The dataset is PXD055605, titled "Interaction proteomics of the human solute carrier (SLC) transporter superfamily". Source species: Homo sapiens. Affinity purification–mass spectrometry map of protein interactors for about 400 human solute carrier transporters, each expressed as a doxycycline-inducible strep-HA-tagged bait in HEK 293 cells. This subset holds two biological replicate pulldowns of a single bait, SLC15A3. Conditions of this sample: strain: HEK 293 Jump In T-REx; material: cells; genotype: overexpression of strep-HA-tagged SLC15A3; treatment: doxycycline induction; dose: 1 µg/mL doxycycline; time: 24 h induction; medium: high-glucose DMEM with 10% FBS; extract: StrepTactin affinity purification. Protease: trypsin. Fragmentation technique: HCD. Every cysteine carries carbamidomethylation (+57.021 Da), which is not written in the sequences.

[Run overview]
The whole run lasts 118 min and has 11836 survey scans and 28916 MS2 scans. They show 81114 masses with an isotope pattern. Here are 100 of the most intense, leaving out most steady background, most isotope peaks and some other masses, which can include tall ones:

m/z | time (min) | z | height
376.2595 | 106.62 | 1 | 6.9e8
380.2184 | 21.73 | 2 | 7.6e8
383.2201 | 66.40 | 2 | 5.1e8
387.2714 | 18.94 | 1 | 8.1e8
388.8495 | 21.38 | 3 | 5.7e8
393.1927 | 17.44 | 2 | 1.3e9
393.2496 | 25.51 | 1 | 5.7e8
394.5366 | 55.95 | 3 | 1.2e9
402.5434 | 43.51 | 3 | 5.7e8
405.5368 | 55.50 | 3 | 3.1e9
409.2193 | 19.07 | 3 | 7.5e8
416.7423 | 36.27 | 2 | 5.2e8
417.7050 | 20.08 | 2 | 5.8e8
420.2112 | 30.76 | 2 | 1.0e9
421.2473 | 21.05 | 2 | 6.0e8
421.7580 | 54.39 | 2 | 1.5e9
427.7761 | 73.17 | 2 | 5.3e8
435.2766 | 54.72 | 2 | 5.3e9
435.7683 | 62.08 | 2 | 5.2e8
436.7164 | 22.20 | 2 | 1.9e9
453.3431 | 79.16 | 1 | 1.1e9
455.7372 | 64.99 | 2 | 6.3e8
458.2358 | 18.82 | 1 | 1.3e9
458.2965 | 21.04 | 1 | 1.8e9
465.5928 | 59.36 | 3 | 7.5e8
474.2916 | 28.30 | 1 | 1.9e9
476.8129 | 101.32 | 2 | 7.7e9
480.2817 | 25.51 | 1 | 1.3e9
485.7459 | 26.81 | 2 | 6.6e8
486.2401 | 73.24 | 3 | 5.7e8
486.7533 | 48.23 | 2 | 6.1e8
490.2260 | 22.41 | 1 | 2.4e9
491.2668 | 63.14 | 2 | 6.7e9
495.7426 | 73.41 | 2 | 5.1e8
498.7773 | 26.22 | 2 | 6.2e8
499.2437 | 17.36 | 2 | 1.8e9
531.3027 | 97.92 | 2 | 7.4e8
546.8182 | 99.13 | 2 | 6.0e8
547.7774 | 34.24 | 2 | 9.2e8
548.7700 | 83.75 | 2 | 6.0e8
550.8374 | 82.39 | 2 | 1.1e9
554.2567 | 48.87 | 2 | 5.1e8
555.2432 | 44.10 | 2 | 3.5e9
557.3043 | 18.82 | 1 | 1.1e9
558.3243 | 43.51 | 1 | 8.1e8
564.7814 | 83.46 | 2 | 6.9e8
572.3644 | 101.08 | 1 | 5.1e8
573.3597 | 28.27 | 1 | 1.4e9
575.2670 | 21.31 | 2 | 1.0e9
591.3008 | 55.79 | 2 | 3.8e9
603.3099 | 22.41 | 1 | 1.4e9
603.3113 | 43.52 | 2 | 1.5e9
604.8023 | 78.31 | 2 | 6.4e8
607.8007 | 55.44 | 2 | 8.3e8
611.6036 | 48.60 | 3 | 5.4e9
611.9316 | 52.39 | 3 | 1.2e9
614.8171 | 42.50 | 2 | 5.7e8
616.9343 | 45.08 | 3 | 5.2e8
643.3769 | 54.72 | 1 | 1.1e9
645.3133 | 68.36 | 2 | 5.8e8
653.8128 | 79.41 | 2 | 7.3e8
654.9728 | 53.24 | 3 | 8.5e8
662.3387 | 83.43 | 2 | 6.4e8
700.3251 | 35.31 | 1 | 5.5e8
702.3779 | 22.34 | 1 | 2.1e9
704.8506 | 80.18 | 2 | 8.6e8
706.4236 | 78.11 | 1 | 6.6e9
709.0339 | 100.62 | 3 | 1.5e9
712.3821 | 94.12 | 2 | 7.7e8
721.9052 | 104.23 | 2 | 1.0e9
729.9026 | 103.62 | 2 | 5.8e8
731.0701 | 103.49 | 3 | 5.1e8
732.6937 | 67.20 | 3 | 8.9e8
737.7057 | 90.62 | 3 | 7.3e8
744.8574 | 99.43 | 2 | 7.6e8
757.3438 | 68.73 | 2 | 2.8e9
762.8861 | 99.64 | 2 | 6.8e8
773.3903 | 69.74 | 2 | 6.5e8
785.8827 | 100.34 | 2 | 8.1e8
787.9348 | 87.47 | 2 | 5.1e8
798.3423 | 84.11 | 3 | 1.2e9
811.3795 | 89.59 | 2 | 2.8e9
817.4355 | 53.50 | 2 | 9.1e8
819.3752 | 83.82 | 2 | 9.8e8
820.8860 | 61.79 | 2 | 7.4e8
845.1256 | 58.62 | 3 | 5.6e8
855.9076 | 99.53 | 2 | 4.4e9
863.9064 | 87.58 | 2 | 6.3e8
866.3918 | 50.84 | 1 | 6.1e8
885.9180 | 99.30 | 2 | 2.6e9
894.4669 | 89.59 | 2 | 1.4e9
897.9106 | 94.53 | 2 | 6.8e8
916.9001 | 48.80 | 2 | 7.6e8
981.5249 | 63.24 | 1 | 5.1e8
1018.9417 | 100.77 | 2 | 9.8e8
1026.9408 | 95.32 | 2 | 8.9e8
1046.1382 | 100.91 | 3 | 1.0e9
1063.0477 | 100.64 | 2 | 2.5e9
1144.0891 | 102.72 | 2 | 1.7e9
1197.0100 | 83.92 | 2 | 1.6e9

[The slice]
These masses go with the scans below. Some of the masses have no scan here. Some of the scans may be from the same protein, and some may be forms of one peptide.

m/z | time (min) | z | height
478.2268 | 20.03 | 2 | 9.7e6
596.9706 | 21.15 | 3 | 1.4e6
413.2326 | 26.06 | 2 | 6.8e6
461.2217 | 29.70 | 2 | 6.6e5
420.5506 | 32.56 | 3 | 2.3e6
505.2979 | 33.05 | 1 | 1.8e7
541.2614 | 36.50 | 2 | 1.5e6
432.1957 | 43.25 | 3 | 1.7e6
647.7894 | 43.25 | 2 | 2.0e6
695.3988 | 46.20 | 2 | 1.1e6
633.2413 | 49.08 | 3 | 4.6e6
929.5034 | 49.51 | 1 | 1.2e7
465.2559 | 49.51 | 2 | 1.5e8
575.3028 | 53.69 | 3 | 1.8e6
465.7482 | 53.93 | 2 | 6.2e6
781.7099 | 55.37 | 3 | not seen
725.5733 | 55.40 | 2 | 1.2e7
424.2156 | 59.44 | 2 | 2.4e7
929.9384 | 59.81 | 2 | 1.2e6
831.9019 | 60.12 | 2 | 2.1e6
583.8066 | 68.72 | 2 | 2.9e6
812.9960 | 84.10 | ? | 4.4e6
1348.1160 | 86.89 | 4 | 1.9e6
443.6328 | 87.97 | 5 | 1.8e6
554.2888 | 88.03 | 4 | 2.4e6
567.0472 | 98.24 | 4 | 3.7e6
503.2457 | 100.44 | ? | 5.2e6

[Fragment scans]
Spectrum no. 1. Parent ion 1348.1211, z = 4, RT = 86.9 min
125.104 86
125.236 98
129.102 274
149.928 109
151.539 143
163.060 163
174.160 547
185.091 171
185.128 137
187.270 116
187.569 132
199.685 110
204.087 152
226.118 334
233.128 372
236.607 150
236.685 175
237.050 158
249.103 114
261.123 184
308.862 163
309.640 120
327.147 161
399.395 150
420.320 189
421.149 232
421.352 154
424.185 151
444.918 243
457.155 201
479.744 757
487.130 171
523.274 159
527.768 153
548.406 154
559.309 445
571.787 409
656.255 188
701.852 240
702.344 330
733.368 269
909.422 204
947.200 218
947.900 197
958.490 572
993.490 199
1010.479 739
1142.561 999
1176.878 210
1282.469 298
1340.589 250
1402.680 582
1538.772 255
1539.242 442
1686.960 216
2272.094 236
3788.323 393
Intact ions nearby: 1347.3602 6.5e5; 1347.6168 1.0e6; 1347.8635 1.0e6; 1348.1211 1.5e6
Shortlist: not identified

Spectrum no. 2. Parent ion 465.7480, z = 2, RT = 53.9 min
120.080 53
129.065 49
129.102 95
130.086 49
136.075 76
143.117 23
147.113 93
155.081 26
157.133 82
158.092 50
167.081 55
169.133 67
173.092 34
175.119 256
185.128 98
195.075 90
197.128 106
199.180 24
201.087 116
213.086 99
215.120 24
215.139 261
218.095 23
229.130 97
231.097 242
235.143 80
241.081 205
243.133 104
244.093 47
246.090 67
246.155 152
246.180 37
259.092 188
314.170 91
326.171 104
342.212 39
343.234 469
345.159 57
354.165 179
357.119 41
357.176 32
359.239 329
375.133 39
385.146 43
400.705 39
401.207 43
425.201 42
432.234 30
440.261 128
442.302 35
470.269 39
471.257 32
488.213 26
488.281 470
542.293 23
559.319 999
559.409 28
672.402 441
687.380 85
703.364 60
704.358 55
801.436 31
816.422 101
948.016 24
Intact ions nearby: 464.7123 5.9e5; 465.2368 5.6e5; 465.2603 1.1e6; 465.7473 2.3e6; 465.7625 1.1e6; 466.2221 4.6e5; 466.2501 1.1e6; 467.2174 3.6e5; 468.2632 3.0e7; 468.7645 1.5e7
Shortlist: {"EEIAQ[Deamidated]LAR": "99%"}
Source protein: Sigma non-opioid intracellular receptor 1 (SIGMAR1, Q99720)
Fragment annotation:
120.080 53 ?
129.065 49 ?
129.102 95 ?
130.086 49 ?
136.075 76 ?
143.117 23 ?
147.113 93 ?
155.081 26 ?
157.133 82 int(IA-CO)
158.092 50 y1-NH3
167.081 55 ?
169.133 67 ?
173.092 34 int(AQ[Deamidated]-CO)
175.119 256 y1
185.128 98 int(IA)
195.075 90 ?
197.128 106 ?
199.180 24 ?
201.087 116 int(AQ[Deamidated])
213.086 99 ?
215.120 24 ?
215.139 261 int(EI-CO)
218.095 23 ?
229.130 97 y2-NH3
231.097 242 a2
235.143 80 ?
241.081 205 b2-H2O
243.133 104 int(EI)
244.093 47 ?
246.090 67 ?
246.155 152 y2
246.180 37 ?
259.092 188 b2
314.170 91 int(EIA)
326.171 104 ?
342.212 39 y3-NH3
343.234 469 ?
345.159 57 ?
354.165 179 b3-H2O
357.119 41 ?
357.176 32 ?
359.239 329 y3
375.133 39 ?
385.146 43 ?
400.705 39 ?
401.207 43 ?
425.201 42 b4-H2O
432.234 30 ?
440.261 128 ?
442.302 35 ?
470.269 39 y4-H2O
471.257 32 y4-NH3
488.213 26 ?
488.281 470 y4
542.293 23 y5-NH3
559.319 999 y5
559.409 28 ?
672.402 441 y6
687.380 85 ?
703.364 60 ?
704.358 55 ?
801.436 31 y7
816.422 101 ?
948.016 24 ?

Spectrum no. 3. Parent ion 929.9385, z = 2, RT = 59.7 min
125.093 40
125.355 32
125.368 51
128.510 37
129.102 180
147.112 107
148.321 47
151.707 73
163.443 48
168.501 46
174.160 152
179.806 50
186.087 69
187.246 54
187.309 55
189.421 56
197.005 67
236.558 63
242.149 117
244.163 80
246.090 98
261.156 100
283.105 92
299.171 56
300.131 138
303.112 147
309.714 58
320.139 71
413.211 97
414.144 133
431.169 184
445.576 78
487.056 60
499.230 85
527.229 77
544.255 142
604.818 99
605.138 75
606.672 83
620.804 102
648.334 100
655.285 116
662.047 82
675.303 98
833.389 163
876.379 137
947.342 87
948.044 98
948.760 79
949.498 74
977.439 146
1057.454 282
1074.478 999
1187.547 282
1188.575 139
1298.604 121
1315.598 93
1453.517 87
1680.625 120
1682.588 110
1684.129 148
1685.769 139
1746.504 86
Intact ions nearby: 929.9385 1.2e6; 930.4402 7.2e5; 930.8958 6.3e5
Shortlist: {"MNGQLQLPTNSGNNENK": "99%"}
Source protein: Ubiquitin carboxyl-terminal hydrolase 27 (USP27X, A6NNY8)
Fragment annotation:
125.093 40 ?
125.355 32 ?
125.368 51 ?
128.510 37 ?
129.102 180 y1-H2O
147.112 107 y1
148.321 47 ?
151.707 73 ?
163.443 48 ?
168.501 46 ?
174.160 152 ?
179.806 50 ?
186.087 69 int(GQ)
187.246 54 ?
187.309 55 ?
189.421 56 ?
197.005 67 ?
236.558 63 ?
242.149 117 int(QL)
244.163 80 ?
246.090 98 b2
261.156 100 y2
283.105 92 ?
299.171 56 int(GQL)
300.131 138 int(NGQ)
303.112 147 b3
309.714 58 ?
320.139 71 ?
413.211 97 int(NGQL)
414.144 133 b4-NH3
431.169 184 b4
445.576 78 ?
487.056 60 ?
499.230 85 ?
527.229 77 b5-NH3
544.255 142 b5
604.818 99 ?
605.138 75 ?
606.672 83 ?
620.804 102 ?
648.334 100 ?
655.285 116 b6-NH3
662.047 82 ?
675.303 98 y6
833.389 163 ?
876.379 137 y8
947.342 87 ?
948.044 98 ?
948.760 79 ?
949.498 74 ?
977.439 146 ?
1057.454 282 y10-NH3
1074.478 999 y10
1187.547 282 ?
1188.575 139 ?
1298.604 121 y12-NH3
1315.598 93 ?
1453.517 87 ?
1680.625 120 ?
1682.588 110 ?
1684.129 148 ?
1685.769 139 ?
1746.504 86 ?

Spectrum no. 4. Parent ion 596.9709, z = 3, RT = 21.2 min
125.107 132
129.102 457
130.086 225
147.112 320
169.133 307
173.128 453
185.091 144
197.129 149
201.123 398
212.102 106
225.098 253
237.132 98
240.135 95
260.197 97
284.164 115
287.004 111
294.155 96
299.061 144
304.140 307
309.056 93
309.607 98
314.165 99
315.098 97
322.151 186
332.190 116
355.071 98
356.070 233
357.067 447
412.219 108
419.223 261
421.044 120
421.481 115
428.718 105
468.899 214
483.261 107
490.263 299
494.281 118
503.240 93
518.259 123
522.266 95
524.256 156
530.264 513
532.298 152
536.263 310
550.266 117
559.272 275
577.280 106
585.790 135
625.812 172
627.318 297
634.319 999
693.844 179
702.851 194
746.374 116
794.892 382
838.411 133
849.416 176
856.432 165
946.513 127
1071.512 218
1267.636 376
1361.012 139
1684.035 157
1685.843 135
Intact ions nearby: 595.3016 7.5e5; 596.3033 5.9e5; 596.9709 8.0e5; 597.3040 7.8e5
Shortlist: {"LSPSHPVSQTQHASGQK": "99%"}
Source protein: Rhomboid domain-containing protein 2 (RHBDD2, Q6NTF9)
Fragment annotation:
125.107 132 ?
129.102 457 y1-H2O
130.086 225 y1-NH3
147.112 320 y1
169.133 307 int(PV-CO)
173.128 453 a2
185.091 144 int(SP)
197.129 149 int(PV)
201.123 398 b2
212.102 106 ?
225.098 253 int(SH)
237.132 98 ?
240.135 95 ?
260.197 97 ?
284.164 115 ?
287.004 111 ?
294.155 96 ?
299.061 144 ?
304.140 307 int(PSH-H2O)
309.056 93 ?
309.607 98 ?
314.165 99 y6++
315.098 97 ?
322.151 186 int(PSH)
332.190 116 y3
355.071 98 ?
356.070 233 ?
357.067 447 ?
412.219 108 int(PVSQ)
419.223 261 y4
421.044 120 ?
421.481 115 ?
428.718 105 y8++
468.899 214 ?
483.261 107 ?
490.263 299 y5
494.281 118 ?
503.240 93 ?
518.259 123 ?
522.266 95 b5
524.256 156 ?
530.264 513 y15+++
532.298 152 ?
536.263 310 y10++
550.266 117 ?
559.272 275 y16+++
577.280 106 y11-NH3++
585.790 135 y11++
625.812 172 y12-NH3++
627.318 297 y6
634.319 999 y12++
693.844 179 y13-H2O++
702.851 194 y13++
746.374 116 y14++
794.892 382 y15++
838.411 133 y16++
849.416 176 ?
856.432 165 y8
946.513 127 ?
1071.512 218 y10
1267.636 376 y12
1361.012 139 ?
1684.035 157 ?
1685.843 135 ?

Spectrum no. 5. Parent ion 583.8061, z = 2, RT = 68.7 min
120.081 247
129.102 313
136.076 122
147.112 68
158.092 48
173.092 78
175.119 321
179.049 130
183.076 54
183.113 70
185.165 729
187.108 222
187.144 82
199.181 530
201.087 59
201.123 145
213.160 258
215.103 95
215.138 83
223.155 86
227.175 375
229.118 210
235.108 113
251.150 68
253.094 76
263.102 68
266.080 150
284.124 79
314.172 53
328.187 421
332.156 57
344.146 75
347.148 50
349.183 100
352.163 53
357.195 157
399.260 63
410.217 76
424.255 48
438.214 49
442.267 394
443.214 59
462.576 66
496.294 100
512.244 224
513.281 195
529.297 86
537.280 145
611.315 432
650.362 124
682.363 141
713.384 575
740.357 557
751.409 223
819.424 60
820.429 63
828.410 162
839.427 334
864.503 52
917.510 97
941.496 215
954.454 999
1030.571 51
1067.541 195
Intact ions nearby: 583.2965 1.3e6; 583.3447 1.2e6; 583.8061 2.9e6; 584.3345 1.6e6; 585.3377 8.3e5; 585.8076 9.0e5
Shortlist: {"VLDVEVYSSR": "99%"}
Source protein: Protein O-linked-mannose beta-1,2-N-acetylglucosaminyltransferase 1 (POMGNT1, Q8WZA1)
Fragment annotation:
120.081 247 ?
129.102 313 ?
136.076 122 immonium Y
147.112 68 ?
158.092 48 y1-NH3
173.092 78 ?
175.119 321 y1
179.049 130 ?
183.076 54 ?
183.113 70 ?
185.165 729 a2
187.108 222 int(DV-CO)
187.144 82 ?
199.181 530 ?
201.087 59 ?
201.123 145 int(LD-CO)
213.160 258 b2
215.103 95 int(DV)
215.138 83 ?
223.155 86 ?
227.175 375 ?
229.118 210 int(LD)
235.108 113 ?
251.150 68 ?
253.094 76 ?
263.102 68 ?
266.080 150 ?
284.124 79 ?
314.172 53 ?
328.187 421 b3
332.156 57 y3-NH3
344.146 75 int(DVE)
347.148 50 ?
349.183 100 y3
352.163 53 ?
357.195 157 ?
399.260 63 ?
410.217 76 ?
424.255 48 ?
438.214 49 ?
442.267 394 ?
443.214 59 int(DVEV)
462.576 66 ?
496.294 100 ?
512.244 224 y4
513.281 195 ?
529.297 86 ?
537.280 145 ?
611.315 432 y5
650.362 124 ?
682.363 141 ?
713.384 575 ?
740.357 557 y6
751.409 223 ?
819.424 60 ?
820.429 63 ?
828.410 162 ?
839.427 334 y7
864.503 52 ?
917.510 97 ?
941.496 215 ?
954.454 999 y8
1030.571 51 ?
1067.541 195 y9

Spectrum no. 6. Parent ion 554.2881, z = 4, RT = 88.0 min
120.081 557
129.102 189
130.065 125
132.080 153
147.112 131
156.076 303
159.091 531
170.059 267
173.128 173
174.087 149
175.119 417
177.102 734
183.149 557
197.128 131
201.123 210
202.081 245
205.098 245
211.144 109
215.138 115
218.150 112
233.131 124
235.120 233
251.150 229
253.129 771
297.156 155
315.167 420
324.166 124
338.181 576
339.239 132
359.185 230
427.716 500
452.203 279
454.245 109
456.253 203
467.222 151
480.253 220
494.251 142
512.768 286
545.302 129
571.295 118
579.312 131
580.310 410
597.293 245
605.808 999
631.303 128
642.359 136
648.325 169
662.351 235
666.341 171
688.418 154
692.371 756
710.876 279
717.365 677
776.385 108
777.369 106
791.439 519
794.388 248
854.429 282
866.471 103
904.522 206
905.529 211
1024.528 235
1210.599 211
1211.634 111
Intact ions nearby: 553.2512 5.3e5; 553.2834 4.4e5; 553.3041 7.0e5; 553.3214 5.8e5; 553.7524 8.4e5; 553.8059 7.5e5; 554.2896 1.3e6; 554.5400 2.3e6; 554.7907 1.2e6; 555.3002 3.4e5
Shortlist: {"WQHLTQPIWGLHHLEYR": "99%"}
Source protein: Sodium- and chloride-dependent creatine transporter 1 (SLC6A8, P48029)
Fragment annotation:
120.081 557 ?
129.102 189 ?
130.065 125 ?
132.080 153 ?
147.112 131 ?
156.076 303 ?
159.091 531 immonium W
170.059 267 ?
173.128 173 ?
174.087 149 ?
175.119 417 y1
177.102 734 ?
183.149 557 int(PI-CO)
197.128 131 int(LT-H2O)
201.123 210 ?
202.081 245 ?
205.098 245 ?
211.144 109 int(PI)
215.138 115 int(LT)
218.150 112 ?
233.131 124 ?
235.120 233 ?
251.150 229 int(HL)
253.129 771 ?
297.156 155 ?
315.167 420 ?
324.166 124 ?
338.181 576 y2
339.239 132 ?
359.185 230 y5++
427.716 500 y6++
452.203 279 b3
454.245 109 int(PIWG)
456.253 203 ?
467.222 151 y3
480.253 220 int(QHLT)
494.251 142 b8-NH3++
512.768 286 y8++
545.302 129 ?
571.295 118 ?
579.312 131 ?
580.310 410 y4
597.293 245 y9-NH3++
605.808 999 y9++
631.303 128 ?
642.359 136 ?
648.325 169 b5-H2O
662.351 235 y10++
666.341 171 b5
688.418 154 ?
692.371 756 ?
710.876 279 y11++
717.365 677 y5
776.385 108 b6-H2O
777.369 106 b6-NH3
791.439 519 ?
794.388 248 b6
854.429 282 y6
866.471 103 ?
904.522 206 ?
905.529 211 ?
1024.528 235 y8
1210.599 211 y9
1211.634 111 ?

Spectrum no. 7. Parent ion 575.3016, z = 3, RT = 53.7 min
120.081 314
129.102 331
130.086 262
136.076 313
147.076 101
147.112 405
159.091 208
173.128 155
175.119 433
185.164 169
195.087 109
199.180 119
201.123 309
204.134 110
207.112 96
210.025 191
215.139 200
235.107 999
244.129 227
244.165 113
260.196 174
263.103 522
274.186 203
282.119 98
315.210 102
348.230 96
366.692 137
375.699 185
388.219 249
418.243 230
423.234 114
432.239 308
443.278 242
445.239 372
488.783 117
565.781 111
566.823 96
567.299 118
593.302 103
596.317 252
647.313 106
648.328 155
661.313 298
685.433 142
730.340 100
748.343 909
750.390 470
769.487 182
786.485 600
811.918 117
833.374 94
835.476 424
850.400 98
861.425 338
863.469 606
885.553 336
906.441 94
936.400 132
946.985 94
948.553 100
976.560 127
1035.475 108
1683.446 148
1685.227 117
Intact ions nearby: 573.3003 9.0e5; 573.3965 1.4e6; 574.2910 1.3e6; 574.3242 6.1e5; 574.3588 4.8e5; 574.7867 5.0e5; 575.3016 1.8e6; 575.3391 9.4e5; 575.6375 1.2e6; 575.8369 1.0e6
Shortlist: {"TSRPPGPGLLSSEGPSGK": "99%"}
Source protein: Pecanex-like protein 3 (PCNX3, Q9H6A9)
Fragment annotation:
120.081 314 ?
129.102 331 y1-H2O
130.086 262 y1-NH3
136.076 313 ?
147.076 101 ?
147.112 405 y1
159.091 208 ?
173.128 155 ?
175.119 433 ?
185.164 169 ?
195.087 109 ?
199.180 119 ?
201.123 309 ?
204.134 110 y2
207.112 96 ?
210.025 191 ?
215.139 200 ?
235.107 999 ?
244.129 227 ?
244.165 113 ?
260.196 174 ?
263.103 522 ?
274.186 203 ?
282.119 98 ?
315.210 102 ?
348.230 96 ?
366.692 137 b8-H2O++
375.699 185 b8++
388.219 249 y4
418.243 230 ?
423.234 114 b9-H2O++
432.239 308 b9++
443.278 242 ?
445.239 372 y5
488.783 117 b10++
565.781 111 ?
566.823 96 ?
567.299 118 b12-NH3++
593.302 103 y13++
596.317 252 b6
647.313 106 ?
648.328 155 ?
661.313 298 y7
685.433 142 ?
730.340 100 y8-H2O
748.343 909 y8
750.390 470 b8
769.487 182 ?
786.485 600 ?
811.918 117 y17++
833.374 94 ?
835.476 424 a9
850.400 98 ?
861.425 338 y9
863.469 606 b9
885.553 336 ?
906.441 94 ?
936.400 132 ?
946.985 94 ?
948.553 100 ?
976.560 127 b10
1035.475 108 ?
1683.446 148 ?
1685.227 117 ?

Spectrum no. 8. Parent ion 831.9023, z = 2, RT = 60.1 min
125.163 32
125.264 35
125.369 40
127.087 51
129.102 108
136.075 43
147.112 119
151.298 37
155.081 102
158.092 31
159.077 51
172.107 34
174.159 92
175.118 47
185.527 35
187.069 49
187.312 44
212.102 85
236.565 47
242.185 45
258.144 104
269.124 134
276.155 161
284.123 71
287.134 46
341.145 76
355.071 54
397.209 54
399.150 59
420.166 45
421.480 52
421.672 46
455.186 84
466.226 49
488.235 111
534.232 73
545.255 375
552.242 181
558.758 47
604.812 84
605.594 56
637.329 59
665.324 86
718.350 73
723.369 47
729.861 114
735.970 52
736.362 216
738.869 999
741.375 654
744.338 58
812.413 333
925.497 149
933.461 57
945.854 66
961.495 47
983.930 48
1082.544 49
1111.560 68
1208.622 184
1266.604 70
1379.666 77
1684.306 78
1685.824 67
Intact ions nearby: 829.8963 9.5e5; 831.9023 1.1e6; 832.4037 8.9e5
Shortlist: {"GEPGGGPGELAPVGPDEK": "99%"}
Source protein: Forkhead box protein G1 (FOXG1, P55316)
Fragment annotation:
125.163 32 ?
125.264 35 ?
125.369 40 ?
127.087 51 int(PG-CO)
129.102 108 y1-H2O
136.075 43 ?
147.112 119 y1
151.298 37 ?
155.081 102 int(PG)
158.092 31 ?
159.077 51 a2
172.107 34 ?
174.159 92 ?
175.118 47 ?
185.527 35 ?
187.069 49 b2
187.312 44 ?
212.102 85 int(PGG)
236.565 47 ?
242.185 45 ?
258.144 104 y2-H2O
269.124 134 int(PGGG)
276.155 161 y2
284.123 71 b3
287.134 46 ?
341.145 76 b4
355.071 54 ?
397.209 54 int(PGEL)
399.150 59 int(GPDE)
420.166 45 ?
421.480 52 ?
421.672 46 ?
455.186 84 b6
466.226 49 int(PVGPD)
488.235 111 y4
534.232 73 b7-H2O
545.255 375 y5
552.242 181 b7
558.758 47 ?
604.812 84 y12++
605.594 56 ?
637.329 59 ?
665.324 86 ?
718.350 73 ?
723.369 47 y7-H2O
729.861 114 y16-H2O++
735.970 52 ?
736.362 216 ?
738.869 999 y16++
741.375 654 y7
744.338 58 ?
812.413 333 y8
925.497 149 y9
933.461 57 ?
945.854 66 ?
961.495 47 ?
983.930 48 ?
1082.544 49 ?
1111.560 68 y11
1208.622 184 y12
1266.604 70 ?
1379.666 77 y15
1684.306 78 ?
1685.824 67 ?

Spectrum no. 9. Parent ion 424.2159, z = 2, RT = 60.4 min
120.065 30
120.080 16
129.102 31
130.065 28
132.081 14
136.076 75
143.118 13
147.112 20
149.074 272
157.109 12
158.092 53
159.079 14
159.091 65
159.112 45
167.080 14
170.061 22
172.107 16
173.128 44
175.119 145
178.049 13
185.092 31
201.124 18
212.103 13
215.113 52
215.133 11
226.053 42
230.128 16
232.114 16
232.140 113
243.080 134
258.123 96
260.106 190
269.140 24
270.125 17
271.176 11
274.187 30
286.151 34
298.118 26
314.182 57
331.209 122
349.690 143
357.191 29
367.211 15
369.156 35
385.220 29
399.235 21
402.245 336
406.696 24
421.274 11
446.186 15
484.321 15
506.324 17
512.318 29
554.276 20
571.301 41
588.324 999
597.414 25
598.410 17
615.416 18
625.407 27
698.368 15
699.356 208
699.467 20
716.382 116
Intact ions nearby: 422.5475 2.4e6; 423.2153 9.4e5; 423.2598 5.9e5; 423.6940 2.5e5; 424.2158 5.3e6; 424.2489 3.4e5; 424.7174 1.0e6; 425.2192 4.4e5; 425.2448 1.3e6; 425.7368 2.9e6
Shortlist: {"MQWAVGR": "99%"}
Source protein: Sigma non-opioid intracellular receptor 1 (SIGMAR1, Q99720)
Fragment annotation:
120.065 30 ?
120.080 16 ?
129.102 31 ?
130.065 28 ?
132.081 14 ?
136.076 75 ?
143.118 13 ?
147.112 20 ?
149.074 272 ?
157.109 12 y1-H2O
158.092 53 y1-NH3
159.079 14 ?
159.091 65 immonium W
159.112 45 ?
167.080 14 ?
170.061 22 ?
172.107 16 ?
173.128 44 ?
175.119 145 y1
178.049 13 ?
185.092 31 ?
201.124 18 ?
212.103 13 ?
215.113 52 y2-NH3
215.133 11 ?
226.053 42 ?
230.128 16 int(WA-CO)
232.114 16 a2
232.140 113 y2
243.080 134 b2-NH3
258.123 96 int(WA)
260.106 190 b2
269.140 24 ?
270.125 17 ?
271.176 11 ?
274.187 30 ?
286.151 34 y5-NH3++
298.118 26 ?
314.182 57 y3-NH3
331.209 122 y3
349.690 143 ?
357.191 29 int(WAV)
367.211 15 ?
369.156 35 ?
385.220 29 y4-NH3
399.235 21 ?
402.245 336 y4
406.696 24 ?
421.274 11 ?
446.186 15 b3
484.321 15 ?
506.324 17 ?
512.318 29 ?
554.276 20 ?
571.301 41 y5-NH3
588.324 999 y5
597.414 25 ?
598.410 17 ?
615.416 18 ?
625.407 27 ?
698.368 15 ?
699.356 208 y6-NH3
699.467 20 ?
716.382 116 y6

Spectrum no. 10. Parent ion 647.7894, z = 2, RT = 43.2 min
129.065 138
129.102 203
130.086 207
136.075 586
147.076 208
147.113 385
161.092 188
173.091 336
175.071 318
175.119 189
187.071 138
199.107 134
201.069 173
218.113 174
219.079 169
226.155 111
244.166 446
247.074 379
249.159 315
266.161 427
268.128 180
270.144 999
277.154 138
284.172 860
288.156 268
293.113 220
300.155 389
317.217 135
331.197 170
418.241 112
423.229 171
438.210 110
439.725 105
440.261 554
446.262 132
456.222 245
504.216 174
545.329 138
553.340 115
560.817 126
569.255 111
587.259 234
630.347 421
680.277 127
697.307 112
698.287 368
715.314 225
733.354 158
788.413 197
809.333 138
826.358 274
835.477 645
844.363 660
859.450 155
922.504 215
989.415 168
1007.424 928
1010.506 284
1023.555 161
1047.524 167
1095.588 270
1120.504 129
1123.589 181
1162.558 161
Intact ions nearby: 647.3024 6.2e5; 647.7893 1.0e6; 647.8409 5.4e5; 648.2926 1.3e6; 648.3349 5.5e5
Shortlist: {"SSLYEQMGDHK": "99%"}
Source protein: General transcription factor 3C polypeptide 3 (GTF3C3, Q9Y5Q9)
Fragment annotation:
129.065 138 ?
129.102 203 y1-H2O
130.086 207 y1-NH3
136.075 586 immonium Y
147.076 208 a2
147.113 385 y1
161.092 188 ?
173.091 336 ?
175.071 318 b2
175.119 189 ?
187.071 138 ?
199.107 134 ?
201.069 173 ?
218.113 174 ?
219.079 169 ?
226.155 111 ?
244.166 446 ?
247.074 379 ?
249.159 315 int(LY-CO)
266.161 427 y2-H2O
268.128 180 ?
270.144 999 b3-H2O
277.154 138 int(LY)
284.172 860 y2
288.156 268 b3
293.113 220 int(YE)
300.155 389 ?
317.217 135 ?
331.197 170 ?
418.241 112 ?
423.229 171 ?
438.210 110 y4-H2O
439.725 105 ?
440.261 554 ?
446.262 132 ?
456.222 245 y4
504.216 174 y8++
545.329 138 ?
553.340 115 ?
560.817 126 ?
569.255 111 y5-H2O
587.259 234 y5
630.347 421 ?
680.277 127 ?
697.307 112 y6-H2O
698.287 368 y6-NH3
715.314 225 y6
733.354 158 ?
788.413 197 ?
809.333 138 ?
826.358 274 y7-H2O
835.477 645 ?
844.363 660 y7
859.450 155 ?
922.504 215 ?
989.415 168 y8-H2O
1007.424 928 y8
1010.506 284 ?
1023.555 161 ?
1047.524 167 ?
1095.588 270 ?
1120.504 129 y9
1123.589 181 ?
1162.558 161 ?

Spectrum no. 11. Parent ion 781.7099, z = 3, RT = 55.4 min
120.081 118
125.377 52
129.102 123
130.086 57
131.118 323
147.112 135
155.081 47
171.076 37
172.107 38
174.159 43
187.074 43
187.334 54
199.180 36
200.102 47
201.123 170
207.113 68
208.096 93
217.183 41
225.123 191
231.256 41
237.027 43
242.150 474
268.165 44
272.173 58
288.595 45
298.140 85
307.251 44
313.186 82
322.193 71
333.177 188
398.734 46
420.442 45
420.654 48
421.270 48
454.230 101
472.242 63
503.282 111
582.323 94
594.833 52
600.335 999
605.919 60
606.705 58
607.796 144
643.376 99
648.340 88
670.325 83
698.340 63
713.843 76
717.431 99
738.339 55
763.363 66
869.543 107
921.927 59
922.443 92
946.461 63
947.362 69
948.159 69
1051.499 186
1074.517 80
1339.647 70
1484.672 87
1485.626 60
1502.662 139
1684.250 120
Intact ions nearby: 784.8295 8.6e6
Shortlist: {"LQASTSTEVSHQQCSVPGLGEK": "99%"}
Source protein: Ubiquitin carboxyl-terminal hydrolase 27 (USP27X, A6NNY8)
Fragment annotation:
120.081 118 ?
125.377 52 ?
129.102 123 y1-H2O
130.086 57 y1-NH3
131.118 323 ?
147.112 135 y1
155.081 47 int(PG)
171.076 37 ?
172.107 38 int(QA-CO)
174.159 43 ?
187.074 43 ?
187.334 54 ?
199.180 36 ?
200.102 47 int(QA)
201.123 170 ?
207.113 68 ?
208.096 93 ?
217.183 41 ?
225.123 191 b2-NH3
231.256 41 ?
237.027 43 ?
242.150 474 b2
268.165 44 int(PGL)
272.173 58 ?
288.595 45 ?
298.140 85 ?
307.251 44 ?
313.186 82 b3
322.193 71 ?
333.177 188 y3
398.734 46 ?
420.442 45 ?
420.654 48 ?
421.270 48 ?
454.230 101 int(PGLGE)
472.242 63 ?
503.282 111 y5
582.323 94 y6-H2O
594.833 52 ?
600.335 999 y6
605.919 60 ?
606.705 58 ?
607.796 144 ?
643.376 99 ?
648.340 88 ?
670.325 83 y12++
698.340 63 ?
713.843 76 y13++
717.431 99 ?
738.339 55 ?
763.363 66 y14++
869.543 107 ?
921.927 59 y17++
922.443 92 ?
946.461 63 y9
947.362 69 ?
948.159 69 ?
1051.499 186 y20++
1074.517 80 y10
1339.647 70 y12
1484.672 87 ?
1485.626 60 ?
1502.662 139 ?
1684.250 120 ?

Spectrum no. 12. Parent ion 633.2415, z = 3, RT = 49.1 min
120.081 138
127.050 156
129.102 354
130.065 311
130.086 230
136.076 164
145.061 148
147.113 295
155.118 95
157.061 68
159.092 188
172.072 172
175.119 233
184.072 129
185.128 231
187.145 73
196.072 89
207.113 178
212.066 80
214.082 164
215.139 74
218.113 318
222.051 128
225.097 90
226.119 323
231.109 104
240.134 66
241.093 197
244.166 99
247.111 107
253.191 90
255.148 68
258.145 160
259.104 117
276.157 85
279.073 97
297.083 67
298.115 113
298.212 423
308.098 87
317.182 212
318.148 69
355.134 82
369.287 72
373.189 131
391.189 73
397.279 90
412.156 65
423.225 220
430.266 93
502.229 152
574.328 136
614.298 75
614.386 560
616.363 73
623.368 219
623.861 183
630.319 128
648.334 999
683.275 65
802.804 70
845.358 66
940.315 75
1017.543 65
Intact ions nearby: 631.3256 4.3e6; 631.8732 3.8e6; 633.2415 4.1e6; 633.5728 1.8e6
Shortlist: not identified

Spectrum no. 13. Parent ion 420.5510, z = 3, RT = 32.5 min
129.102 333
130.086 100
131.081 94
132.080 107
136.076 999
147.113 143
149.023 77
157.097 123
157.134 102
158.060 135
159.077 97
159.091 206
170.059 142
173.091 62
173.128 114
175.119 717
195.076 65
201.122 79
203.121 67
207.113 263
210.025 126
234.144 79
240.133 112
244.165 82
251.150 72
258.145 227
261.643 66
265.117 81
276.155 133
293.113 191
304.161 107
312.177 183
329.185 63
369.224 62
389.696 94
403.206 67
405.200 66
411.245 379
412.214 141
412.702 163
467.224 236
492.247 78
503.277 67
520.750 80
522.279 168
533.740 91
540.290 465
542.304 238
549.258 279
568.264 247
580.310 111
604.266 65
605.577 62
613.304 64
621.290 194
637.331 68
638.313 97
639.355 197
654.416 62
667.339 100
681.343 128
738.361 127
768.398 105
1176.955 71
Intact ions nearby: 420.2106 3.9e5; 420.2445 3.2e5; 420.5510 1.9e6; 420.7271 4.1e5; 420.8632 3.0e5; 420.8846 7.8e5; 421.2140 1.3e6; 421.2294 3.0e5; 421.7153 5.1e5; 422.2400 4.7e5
Shortlist: {"KEAYEVEVHR": "99%"}
Source protein: Protein O-linked-mannose beta-1,2-N-acetylglucosaminyltransferase 1 (POMGNT1, Q8WZA1)
Fragment annotation:
129.102 333 ?
130.086 100 ?
131.081 94 ?
132.080 107 ?
136.076 999 immonium Y
147.113 143 ?
149.023 77 ?
157.097 123 ?
157.134 102 ?
158.060 135 ?
159.077 97 ?
159.091 206 ?
170.059 142 ?
173.091 62 ?
173.128 114 ?
175.119 717 y1
195.076 65 ?
201.122 79 ?
203.121 67 ?
207.113 263 ?
210.025 126 ?
234.144 79 ?
240.133 112 b2-H2O
244.165 82 ?
251.150 72 ?
258.145 227 b2
261.643 66 y4-H2O++
265.117 81 int(YE-CO)
276.155 133 ?
293.113 191 int(YE)
304.161 107 ?
312.177 183 y2
329.185 63 b3
369.224 62 ?
389.696 94 ?
403.206 67 ?
405.200 66 ?
411.245 379 y3
412.214 141 ?
412.702 163 ?
467.224 236 ?
492.247 78 b4
503.277 67 ?
520.750 80 ?
522.279 168 y4-H2O
533.740 91 ?
540.290 465 y4
542.304 238 ?
549.258 279 ?
568.264 247 ?
580.310 111 ?
604.266 65 b5-NH3
605.577 62 ?
613.304 64 ?
621.290 194 b5
637.331 68 ?
638.313 97 ?
639.355 197 y5
654.416 62 ?
667.339 100 ?
681.343 128 ?
738.361 127 ?
768.398 105 y6
1176.955 71 ?

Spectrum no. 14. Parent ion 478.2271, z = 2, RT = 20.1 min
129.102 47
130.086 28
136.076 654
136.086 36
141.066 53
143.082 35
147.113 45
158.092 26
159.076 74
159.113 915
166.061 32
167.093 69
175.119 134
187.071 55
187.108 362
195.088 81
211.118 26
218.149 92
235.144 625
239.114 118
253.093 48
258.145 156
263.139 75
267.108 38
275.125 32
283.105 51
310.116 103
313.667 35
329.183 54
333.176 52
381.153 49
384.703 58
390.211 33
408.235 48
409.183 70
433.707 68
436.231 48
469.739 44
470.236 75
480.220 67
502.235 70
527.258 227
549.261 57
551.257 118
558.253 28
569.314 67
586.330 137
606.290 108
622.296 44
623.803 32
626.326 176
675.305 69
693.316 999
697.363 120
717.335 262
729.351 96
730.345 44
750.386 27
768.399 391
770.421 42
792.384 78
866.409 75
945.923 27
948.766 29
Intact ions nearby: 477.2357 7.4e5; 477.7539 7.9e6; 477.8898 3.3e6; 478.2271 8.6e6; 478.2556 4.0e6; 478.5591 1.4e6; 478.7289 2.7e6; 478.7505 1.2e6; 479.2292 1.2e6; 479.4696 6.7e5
Shortlist: {"YVSGSSAER": "99%"}
Source protein: Rhomboid domain-containing protein 2 (RHBDD2, Q6NTF9)
Fragment annotation:
129.102 47 ?
130.086 28 ?
136.076 654 immonium Y
136.086 36 ?
141.066 53 ?
143.082 35 ?
147.113 45 ?
158.092 26 y1-NH3
159.076 74 ?
159.113 915 ?
166.061 32 ?
167.093 69 ?
175.119 134 y1
187.071 55 ?
187.108 362 ?
195.088 81 ?
211.118 26 ?
218.149 92 ?
235.144 625 a2
239.114 118 ?
253.093 48 ?
258.145 156 ?
263.139 75 b2
267.108 38 ?
275.125 32 ?
283.105 51 ?
310.116 103 ?
313.667 35 ?
329.183 54 ?
333.176 52 ?
381.153 49 ?
384.703 58 ?
390.211 33 ?
408.235 48 ?
409.183 70 ?
433.707 68 ?
436.231 48 ?
469.739 44 ?
470.236 75 ?
480.220 67 ?
502.235 70 ?
527.258 227 ?
549.261 57 y5
551.257 118 ?
558.253 28 ?
569.314 67 ?
586.330 137 ?
606.290 108 y6
622.296 44 ?
623.803 32 ?
626.326 176 ?
675.305 69 y7-H2O
693.316 999 y7
697.363 120 ?
717.335 262 ?
729.351 96 ?
730.345 44 ?
750.386 27 ?
768.399 391 ?
770.421 42 ?
792.384 78 y8
866.409 75 ?
945.923 27 ?
948.766 29 ?

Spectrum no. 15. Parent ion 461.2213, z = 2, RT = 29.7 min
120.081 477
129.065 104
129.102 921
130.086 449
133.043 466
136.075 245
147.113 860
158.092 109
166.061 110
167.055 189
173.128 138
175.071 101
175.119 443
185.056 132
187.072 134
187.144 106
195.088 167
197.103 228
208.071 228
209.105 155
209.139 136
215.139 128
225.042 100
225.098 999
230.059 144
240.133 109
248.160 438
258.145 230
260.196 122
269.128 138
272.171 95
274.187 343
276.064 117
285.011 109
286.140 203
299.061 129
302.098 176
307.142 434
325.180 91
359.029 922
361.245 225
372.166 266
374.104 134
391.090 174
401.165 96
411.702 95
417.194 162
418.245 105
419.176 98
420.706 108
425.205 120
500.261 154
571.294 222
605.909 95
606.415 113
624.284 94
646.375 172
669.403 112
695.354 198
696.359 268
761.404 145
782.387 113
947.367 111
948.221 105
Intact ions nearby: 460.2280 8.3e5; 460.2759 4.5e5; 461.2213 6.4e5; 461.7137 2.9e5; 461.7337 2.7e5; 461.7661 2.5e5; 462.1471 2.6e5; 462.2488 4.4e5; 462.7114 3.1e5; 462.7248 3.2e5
Shortlist: {"CDDAVITK": "98%"}
Source protein: Ubiquitin carboxyl-terminal hydrolase 27 (USP27X, A6NNY8)
Fragment annotation:
120.081 477 ?
129.065 104 ?
129.102 921 y1-H2O
130.086 449 y1-NH3
133.043 466 a1
136.075 245 ?
147.113 860 y1
158.092 109 ?
166.061 110 ?
167.055 189 ?
173.128 138 ?
175.071 101 ?
175.119 443 ?
185.056 132 ?
187.072 134 ?
187.144 106 ?
195.088 167 ?
197.103 228 ?
208.071 228 ?
209.105 155 ?
209.139 136 ?
215.139 128 ?
225.042 100 ?
225.098 999 ?
230.059 144 ?
240.133 109 ?
248.160 438 y2
258.145 230 ?
260.196 122 ?
269.128 138 ?
272.171 95 ?
274.187 343 ?
276.064 117 b2
285.011 109 ?
286.140 203 int(DAV)
299.061 129 ?
302.098 176 int(DDA)
307.142 434 ?
325.180 91 ?
359.029 922 ?
361.245 225 y3
372.166 266 ?
374.104 134 ?
391.090 174 b3
401.165 96 int(DDAV)
411.702 95 ?
417.194 162 ?
418.245 105 ?
419.176 98 ?
420.706 108 ?
425.205 120 ?
500.261 154 ?
571.294 222 ?
605.909 95 ?
606.415 113 ?
624.284 94 ?
646.375 172 y6
669.403 112 ?
695.354 198 ?
696.359 268 ?
761.404 145 y7
782.387 113 ?
947.367 111 ?
948.221 105 ?

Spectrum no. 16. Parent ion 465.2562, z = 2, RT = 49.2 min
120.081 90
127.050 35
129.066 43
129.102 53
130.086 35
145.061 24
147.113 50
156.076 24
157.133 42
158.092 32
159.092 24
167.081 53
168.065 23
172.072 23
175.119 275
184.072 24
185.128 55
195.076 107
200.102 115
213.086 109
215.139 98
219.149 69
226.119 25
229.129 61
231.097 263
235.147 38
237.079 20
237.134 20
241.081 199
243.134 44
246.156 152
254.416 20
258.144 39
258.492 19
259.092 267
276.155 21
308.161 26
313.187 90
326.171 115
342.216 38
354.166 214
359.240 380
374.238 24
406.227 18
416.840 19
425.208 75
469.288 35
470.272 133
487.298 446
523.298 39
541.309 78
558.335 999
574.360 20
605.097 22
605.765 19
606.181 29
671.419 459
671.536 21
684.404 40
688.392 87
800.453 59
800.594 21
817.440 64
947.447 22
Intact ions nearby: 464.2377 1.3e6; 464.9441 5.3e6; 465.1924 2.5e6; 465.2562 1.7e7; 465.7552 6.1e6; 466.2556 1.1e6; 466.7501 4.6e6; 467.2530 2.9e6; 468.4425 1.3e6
Against scan 2, this peptide measures about 0.98 Da lighter. The peaks in common include that scan's b2, y1, y2 and y3. Shifted by that mass: that scan's y4 to 487.30, y5 to 558.34, y6 to 671.42.
Shortlist: {"EEIAQLAR": "99%"}
Source protein: Sigma non-opioid intracellular receptor 1 (SIGMAR1, Q99720)
Fragment annotation:
120.081 90 ?
127.050 35 ?
129.066 43 ?
129.102 53 ?
130.086 35 ?
145.061 24 ?
147.113 50 ?
156.076 24 ?
157.133 42 int(IA-CO)
158.092 32 y1-NH3
159.092 24 ?
167.081 53 ?
168.065 23 ?
172.072 23 ?
175.119 275 y1
184.072 24 ?
185.128 55 int(IA)
195.076 107 ?
200.102 115 int(AQ)
213.086 109 ?
215.139 98 int(EI-CO)
219.149 69 ?
226.119 25 ?
229.129 61 y2-NH3
231.097 263 a2
235.147 38 ?
237.079 20 ?
237.134 20 ?
241.081 199 b2-H2O
243.134 44 int(EI)
246.156 152 y2
254.416 20 ?
258.144 39 ?
258.492 19 ?
259.092 267 b2
276.155 21 ?
308.161 26 ?
313.187 90 int(IAQ)
326.171 115 ?
342.216 38 y3-NH3
354.166 214 b3-H2O
359.240 380 y3
374.238 24 ?
406.227 18 ?
416.840 19 ?
425.208 75 ?
469.288 35 y4-H2O
470.272 133 y4-NH3
487.298 446 y4
523.298 39 ?
541.309 78 y5-NH3
558.335 999 y5
574.360 20 ?
605.097 22 ?
605.765 19 ?
606.181 29 ?
671.419 459 y6
671.536 21 ?
684.404 40 ?
688.392 87 ?
800.453 59 ?
800.594 21 ?
817.440 64 ?
947.447 22 ?

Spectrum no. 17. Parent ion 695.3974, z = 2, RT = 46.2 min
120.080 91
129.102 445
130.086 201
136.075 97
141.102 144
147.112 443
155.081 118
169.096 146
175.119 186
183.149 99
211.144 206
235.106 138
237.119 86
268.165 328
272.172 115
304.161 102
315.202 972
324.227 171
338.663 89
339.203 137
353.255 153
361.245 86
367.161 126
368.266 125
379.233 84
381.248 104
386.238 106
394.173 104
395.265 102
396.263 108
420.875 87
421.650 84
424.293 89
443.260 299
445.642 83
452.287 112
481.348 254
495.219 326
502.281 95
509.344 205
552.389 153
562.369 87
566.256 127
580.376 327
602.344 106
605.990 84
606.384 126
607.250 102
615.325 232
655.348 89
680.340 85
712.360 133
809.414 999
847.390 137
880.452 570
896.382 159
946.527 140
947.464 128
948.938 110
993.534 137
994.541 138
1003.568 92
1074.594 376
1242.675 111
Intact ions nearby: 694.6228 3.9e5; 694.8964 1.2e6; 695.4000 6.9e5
Shortlist: {"KGPLIAPGPDGAPAK as its M+1 isotope": "99%"}
Source protein: Sodium- and chloride-dependent creatine transporter 1 (SLC6A8, P48029)
Fragment annotation:
120.080 91 ?
129.102 445 y1-H2O
130.086 201 y1-NH3
136.075 97 ?
141.102 144 ?
147.112 443 y1
155.081 118 int(GP)
169.096 146 b2-NH3
175.119 186 ?
183.149 99 int(PL-CO)
211.144 206 int(PL)
235.106 138 ?
237.119 86 ?
268.165 328 int(GPL)
272.172 115 ?
304.161 102 ?
315.202 972 y3
324.227 171 int(PLI)
338.663 89 ?
339.203 137 int(IAPG)
353.255 153 ?
361.245 86 ?
367.161 126 int(PGPD)
368.266 125 a4
379.233 84 b4-NH3
381.248 104 int(GPLI)
386.238 106 y4
394.173 104 ?
395.265 102 int(PLIA)
396.263 108 b4
420.875 87 ?
421.650 84 ?
424.293 89 ?
443.260 299 y5
445.642 83 ?
452.287 112 ?
481.348 254 a5
495.219 326 int(PGPDGA)
502.281 95 b11++
509.344 205 b5
552.389 153 a6
562.369 87 b6-H2O
566.256 127 ?
580.376 327 b6
602.344 106 y13++
605.990 84 ?
606.384 126 ?
607.250 102 ?
615.325 232 ?
655.348 89 ?
680.340 85 ?
712.360 133 y8
809.414 999 y9
847.390 137 ?
880.452 570 y10
896.382 159 ?
946.527 140 b10
947.464 128 ?
948.938 110 ?
993.534 137 y11
994.541 138 y11 iso1
1003.568 92 ?
1074.594 376 b12
1242.675 111 b14

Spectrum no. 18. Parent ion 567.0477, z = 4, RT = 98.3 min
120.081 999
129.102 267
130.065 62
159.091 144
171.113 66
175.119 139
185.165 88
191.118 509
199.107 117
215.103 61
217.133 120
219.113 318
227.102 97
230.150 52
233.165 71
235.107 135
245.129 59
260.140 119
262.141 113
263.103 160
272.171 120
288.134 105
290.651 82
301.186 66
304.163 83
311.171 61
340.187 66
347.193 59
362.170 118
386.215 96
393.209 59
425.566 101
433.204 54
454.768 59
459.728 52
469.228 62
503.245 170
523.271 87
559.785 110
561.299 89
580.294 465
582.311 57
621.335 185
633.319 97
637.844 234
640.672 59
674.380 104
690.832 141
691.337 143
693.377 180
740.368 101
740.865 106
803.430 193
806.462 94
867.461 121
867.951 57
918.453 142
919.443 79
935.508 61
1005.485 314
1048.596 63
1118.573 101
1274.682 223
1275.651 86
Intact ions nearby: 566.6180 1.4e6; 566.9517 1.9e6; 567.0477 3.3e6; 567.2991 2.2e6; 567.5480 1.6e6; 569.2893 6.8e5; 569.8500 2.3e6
Shortlist: {"FPTWETTKPELELLGHNPR": "99%"}
Source protein: Ubiquitin carboxyl-terminal hydrolase 27 (USP27X, A6NNY8)
Fragment annotation:
120.081 999 immonium F
129.102 267 ?
130.065 62 ?
159.091 144 immonium W
171.113 66 int(LG)
175.119 139 y1
185.165 88 ?
191.118 509 ?
199.107 117 int(PT)
215.103 61 ?
217.133 120 a2
219.113 318 ?
227.102 97 int(PE)
230.150 52 int(TK)
233.165 71 ?
235.107 135 ?
245.129 59 b2
260.140 119 int(TW-CO)
262.141 113 y4++
263.103 160 ?
272.171 120 y2
288.134 105 int(TW)
290.651 82 y5++
301.186 66 ?
304.163 83 ?
311.171 61 ?
340.187 66 int(PEL)
347.193 59 y6++
362.170 118 ?
386.215 96 y3
393.209 59 ?
425.566 101 y11+++
433.204 54 ?
454.768 59 ?
459.728 52 ?
469.228 62 int(PELE)
503.245 170 ?
523.271 87 y4
559.785 110 ?
561.299 89 ?
580.294 465 y5
582.311 57 int(PELEL)
621.335 185 ?
633.319 97 ?
637.844 234 y11++
640.672 59 y16+++
674.380 104 ?
690.832 141 ?
691.337 143 ?
693.377 180 y6
740.368 101 ?
740.865 106 ?
803.430 193 ?
806.462 94 y7
867.461 121 y15++
867.951 57 ?
918.453 142 ?
919.443 79 ?
935.508 61 y8
1005.485 314 ?
1048.596 63 y9
1118.573 101 ?
1274.682 223 y11
1275.651 86 ?

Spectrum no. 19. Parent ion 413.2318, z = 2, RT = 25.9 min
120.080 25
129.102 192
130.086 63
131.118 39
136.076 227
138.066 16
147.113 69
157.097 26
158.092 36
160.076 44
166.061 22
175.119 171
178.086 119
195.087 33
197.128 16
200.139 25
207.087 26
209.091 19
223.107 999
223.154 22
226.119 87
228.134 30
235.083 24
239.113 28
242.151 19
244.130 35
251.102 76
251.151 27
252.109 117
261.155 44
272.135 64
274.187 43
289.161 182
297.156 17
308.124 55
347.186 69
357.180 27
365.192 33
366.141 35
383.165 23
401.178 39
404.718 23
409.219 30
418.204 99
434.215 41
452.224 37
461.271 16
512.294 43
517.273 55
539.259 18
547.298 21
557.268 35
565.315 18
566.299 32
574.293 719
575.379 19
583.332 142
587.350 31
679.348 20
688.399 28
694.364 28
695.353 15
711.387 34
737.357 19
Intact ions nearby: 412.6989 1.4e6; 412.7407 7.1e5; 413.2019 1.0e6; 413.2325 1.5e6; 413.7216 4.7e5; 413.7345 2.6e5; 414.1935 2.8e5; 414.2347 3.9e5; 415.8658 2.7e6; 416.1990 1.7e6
Shortlist: {"HNLSLNK": "90%"}
Source protein: Forkhead box protein G1 (FOXG1, P55316) (or a close relative)
Fragment annotation:
120.080 25 ?
129.102 192 y1-H2O
130.086 63 y1-NH3
131.118 39 ?
136.076 227 ?
138.066 16 ?
147.113 69 y1
157.097 26 ?
158.092 36 ?
160.076 44 ?
166.061 22 ?
175.119 171 ?
178.086 119 ?
195.087 33 ?
197.128 16 ?
200.139 25 ?
207.087 26 ?
209.091 19 ?
223.107 999 ?
223.154 22 ?
226.119 87 ?
228.134 30 ?
235.083 24 b2-NH3
239.113 28 ?
242.151 19 ?
244.130 35 y2-NH3
251.102 76 ?
251.151 27 ?
252.109 117 b2
261.155 44 y2
272.135 64 ?
274.187 43 ?
289.161 182 ?
297.156 17 ?
308.124 55 ?
347.186 69 b3-H2O
357.180 27 ?
365.192 33 b3
366.141 35 ?
383.165 23 ?
401.178 39 ?
404.718 23 prec-NH3++
409.219 30 ?
418.204 99 ?
434.215 41 b4-H2O
452.224 37 b4
461.271 16 y4
512.294 43 ?
517.273 55 ?
539.259 18 ?
547.298 21 b5-H2O
557.268 35 ?
565.315 18 ?
566.299 32 ?
574.293 719 ?
575.379 19 ?
583.332 142 ?
587.350 31 ?
679.348 20 b6
688.399 28 y6
694.364 28 ?
695.353 15 ?
711.387 34 ?
737.357 19 ?

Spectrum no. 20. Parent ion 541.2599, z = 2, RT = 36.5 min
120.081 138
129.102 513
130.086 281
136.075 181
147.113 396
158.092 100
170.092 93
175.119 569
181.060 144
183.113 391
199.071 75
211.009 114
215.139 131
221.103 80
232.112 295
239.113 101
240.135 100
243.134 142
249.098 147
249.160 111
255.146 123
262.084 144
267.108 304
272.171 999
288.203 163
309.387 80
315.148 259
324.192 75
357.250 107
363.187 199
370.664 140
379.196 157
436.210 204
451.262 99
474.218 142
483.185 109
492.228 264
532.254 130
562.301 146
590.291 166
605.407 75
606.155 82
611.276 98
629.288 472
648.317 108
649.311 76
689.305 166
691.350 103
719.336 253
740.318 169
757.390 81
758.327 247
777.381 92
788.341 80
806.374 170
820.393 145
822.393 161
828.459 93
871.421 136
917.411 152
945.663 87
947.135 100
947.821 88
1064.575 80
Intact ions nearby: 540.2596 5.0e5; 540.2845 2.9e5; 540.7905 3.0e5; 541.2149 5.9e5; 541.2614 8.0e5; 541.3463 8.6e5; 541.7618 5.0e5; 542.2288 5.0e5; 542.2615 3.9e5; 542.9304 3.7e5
Shortlist: {"[Gln->pyro-Glu]-QVLEHESEK": "99%"}
Source protein: Ubiquitin carboxyl-terminal hydrolase 27 (USP27X, A6NNY8)
Fragment annotation:
120.081 138 ?
129.102 513 y1-H2O
130.086 281 y1-NH3
136.075 181 ?
147.113 396 y1
158.092 100 ?
170.092 93 ?
175.119 569 ?
181.060 144 ?
183.113 391 a2
199.071 75 ?
211.009 114 ?
215.139 131 ?
221.103 80 ?
232.112 295 ?
239.113 101 ?
240.135 100 ?
243.134 142 ?
249.098 147 ?
249.160 111 ?
255.146 123 ?
262.084 144 ?
267.108 304 ?
272.171 999 ?
288.203 163 ?
309.387 80 ?
315.148 259 y5++
324.192 75 b3
357.250 107 ?
363.187 199 y3
370.664 140 y6-H2O++
379.196 157 ?
436.210 204 y7++
451.262 99 ?
474.218 142 y4-H2O
483.185 109 int(EHES)
492.228 264 y4
532.254 130 prec-H2O++
562.301 146 a5
590.291 166 b5
605.407 75 ?
606.155 82 ?
611.276 98 y5-H2O
629.288 472 y5
648.317 108 ?
649.311 76 ?
689.305 166 ?
691.350 103 ?
719.336 253 b6
740.318 169 y6-H2O
757.390 81 ?
758.327 247 y6
777.381 92 ?
788.341 80 ?
806.374 170 b7
820.393 145 ?
822.393 161 ?
828.459 93 ?
871.421 136 y7
917.411 152 ?
945.663 87 ?
947.135 100 ?
947.821 88 ?
1064.575 80 ?

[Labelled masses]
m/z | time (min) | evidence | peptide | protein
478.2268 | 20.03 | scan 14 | YVSGSSAER | RHBDD2
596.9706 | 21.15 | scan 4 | LSPSHPVSQTQHASGQK | RHBDD2
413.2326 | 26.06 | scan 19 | HNLSLNK | FOXG1 (or a close relative)
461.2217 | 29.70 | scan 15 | CDDAVITK | USP27X
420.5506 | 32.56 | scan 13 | KEAYEVEVHR | POMGNT1
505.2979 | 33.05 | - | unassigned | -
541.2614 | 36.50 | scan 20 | [Gln->pyro-Glu]-QVLEHESEK | USP27X
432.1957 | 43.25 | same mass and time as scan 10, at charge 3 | SSLYEQMGDHK | GTF3C3
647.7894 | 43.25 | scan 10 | SSLYEQMGDHK | GTF3C3
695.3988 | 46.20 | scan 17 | KGPLIAPGPDGAPAK as its M+1 isotope | SLC6A8
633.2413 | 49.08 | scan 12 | unassigned | -
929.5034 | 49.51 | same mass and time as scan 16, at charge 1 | EEIAQLAR | SIGMAR1
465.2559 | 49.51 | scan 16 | EEIAQLAR | SIGMAR1
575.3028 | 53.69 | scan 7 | TSRPPGPGLLSSEGPSGK | PCNX3
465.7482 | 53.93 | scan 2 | EEIAQ[Deamidated]LAR | SIGMAR1
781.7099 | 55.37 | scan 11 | LQASTSTEVSHQQCSVPGLGEK | USP27X
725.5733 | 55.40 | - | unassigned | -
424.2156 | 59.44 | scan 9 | MQWAVGR | SIGMAR1
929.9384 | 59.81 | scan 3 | MNGQLQLPTNSGNNENK | USP27X
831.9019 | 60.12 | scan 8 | GEPGGGPGELAPVGPDEK | FOXG1
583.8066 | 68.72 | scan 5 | VLDVEVYSSR | POMGNT1
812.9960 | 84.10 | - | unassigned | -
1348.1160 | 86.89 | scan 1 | unassigned | -
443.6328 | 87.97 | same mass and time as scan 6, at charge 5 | WQHLTQPIWGLHHLEYR | SLC6A8
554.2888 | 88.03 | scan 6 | WQHLTQPIWGLHHLEYR | SLC6A8
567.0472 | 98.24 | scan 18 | FPTWETTKPELELLGHNPR | USP27X
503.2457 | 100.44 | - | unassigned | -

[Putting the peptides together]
- Scans 2, 9 and 16: 2 peptides of Sigma non-opioid intracellular receptor 1 (SIGMAR1, Q99720). These scans cover residues 1-7 and 40-47 of its 223 residues.
- Scans 3, 11, 15, 18 and 20: 5 peptides of Ubiquitin carboxyl-terminal hydrolase 27 (USP27X, A6NNY8). These scans cover residues 25-65, 347-363, 395-402 and 421-429 of its 438 residues.
- Scans 4 and 14: 2 peptides of Rhomboid domain-containing protein 2 (RHBDD2, Q6NTF9). These scans cover residues 231-239 and 263-279 of its 364 residues.
- Scans 5 and 13: 2 peptides of Protein O-linked-mannose beta-1,2-N-acetylglucosaminyltransferase 1 (POMGNT1, Q8WZA1). These scans cover residues 98-107 and 538-547 of its 660 residues.
- Scans 6 and 17: 2 peptides of Sodium- and chloride-dependent creatine transporter 1 (SLC6A8, P48029). These scans cover residues 19-33 and 591-607 of its 635 residues.
- Scans 8 and 19: 2 peptides of Forkhead box protein G1 (FOXG1, P55316). These scans cover residues 128-145 and 231-237 of its 489 residues. 1 of the peptides could also come from a close relative.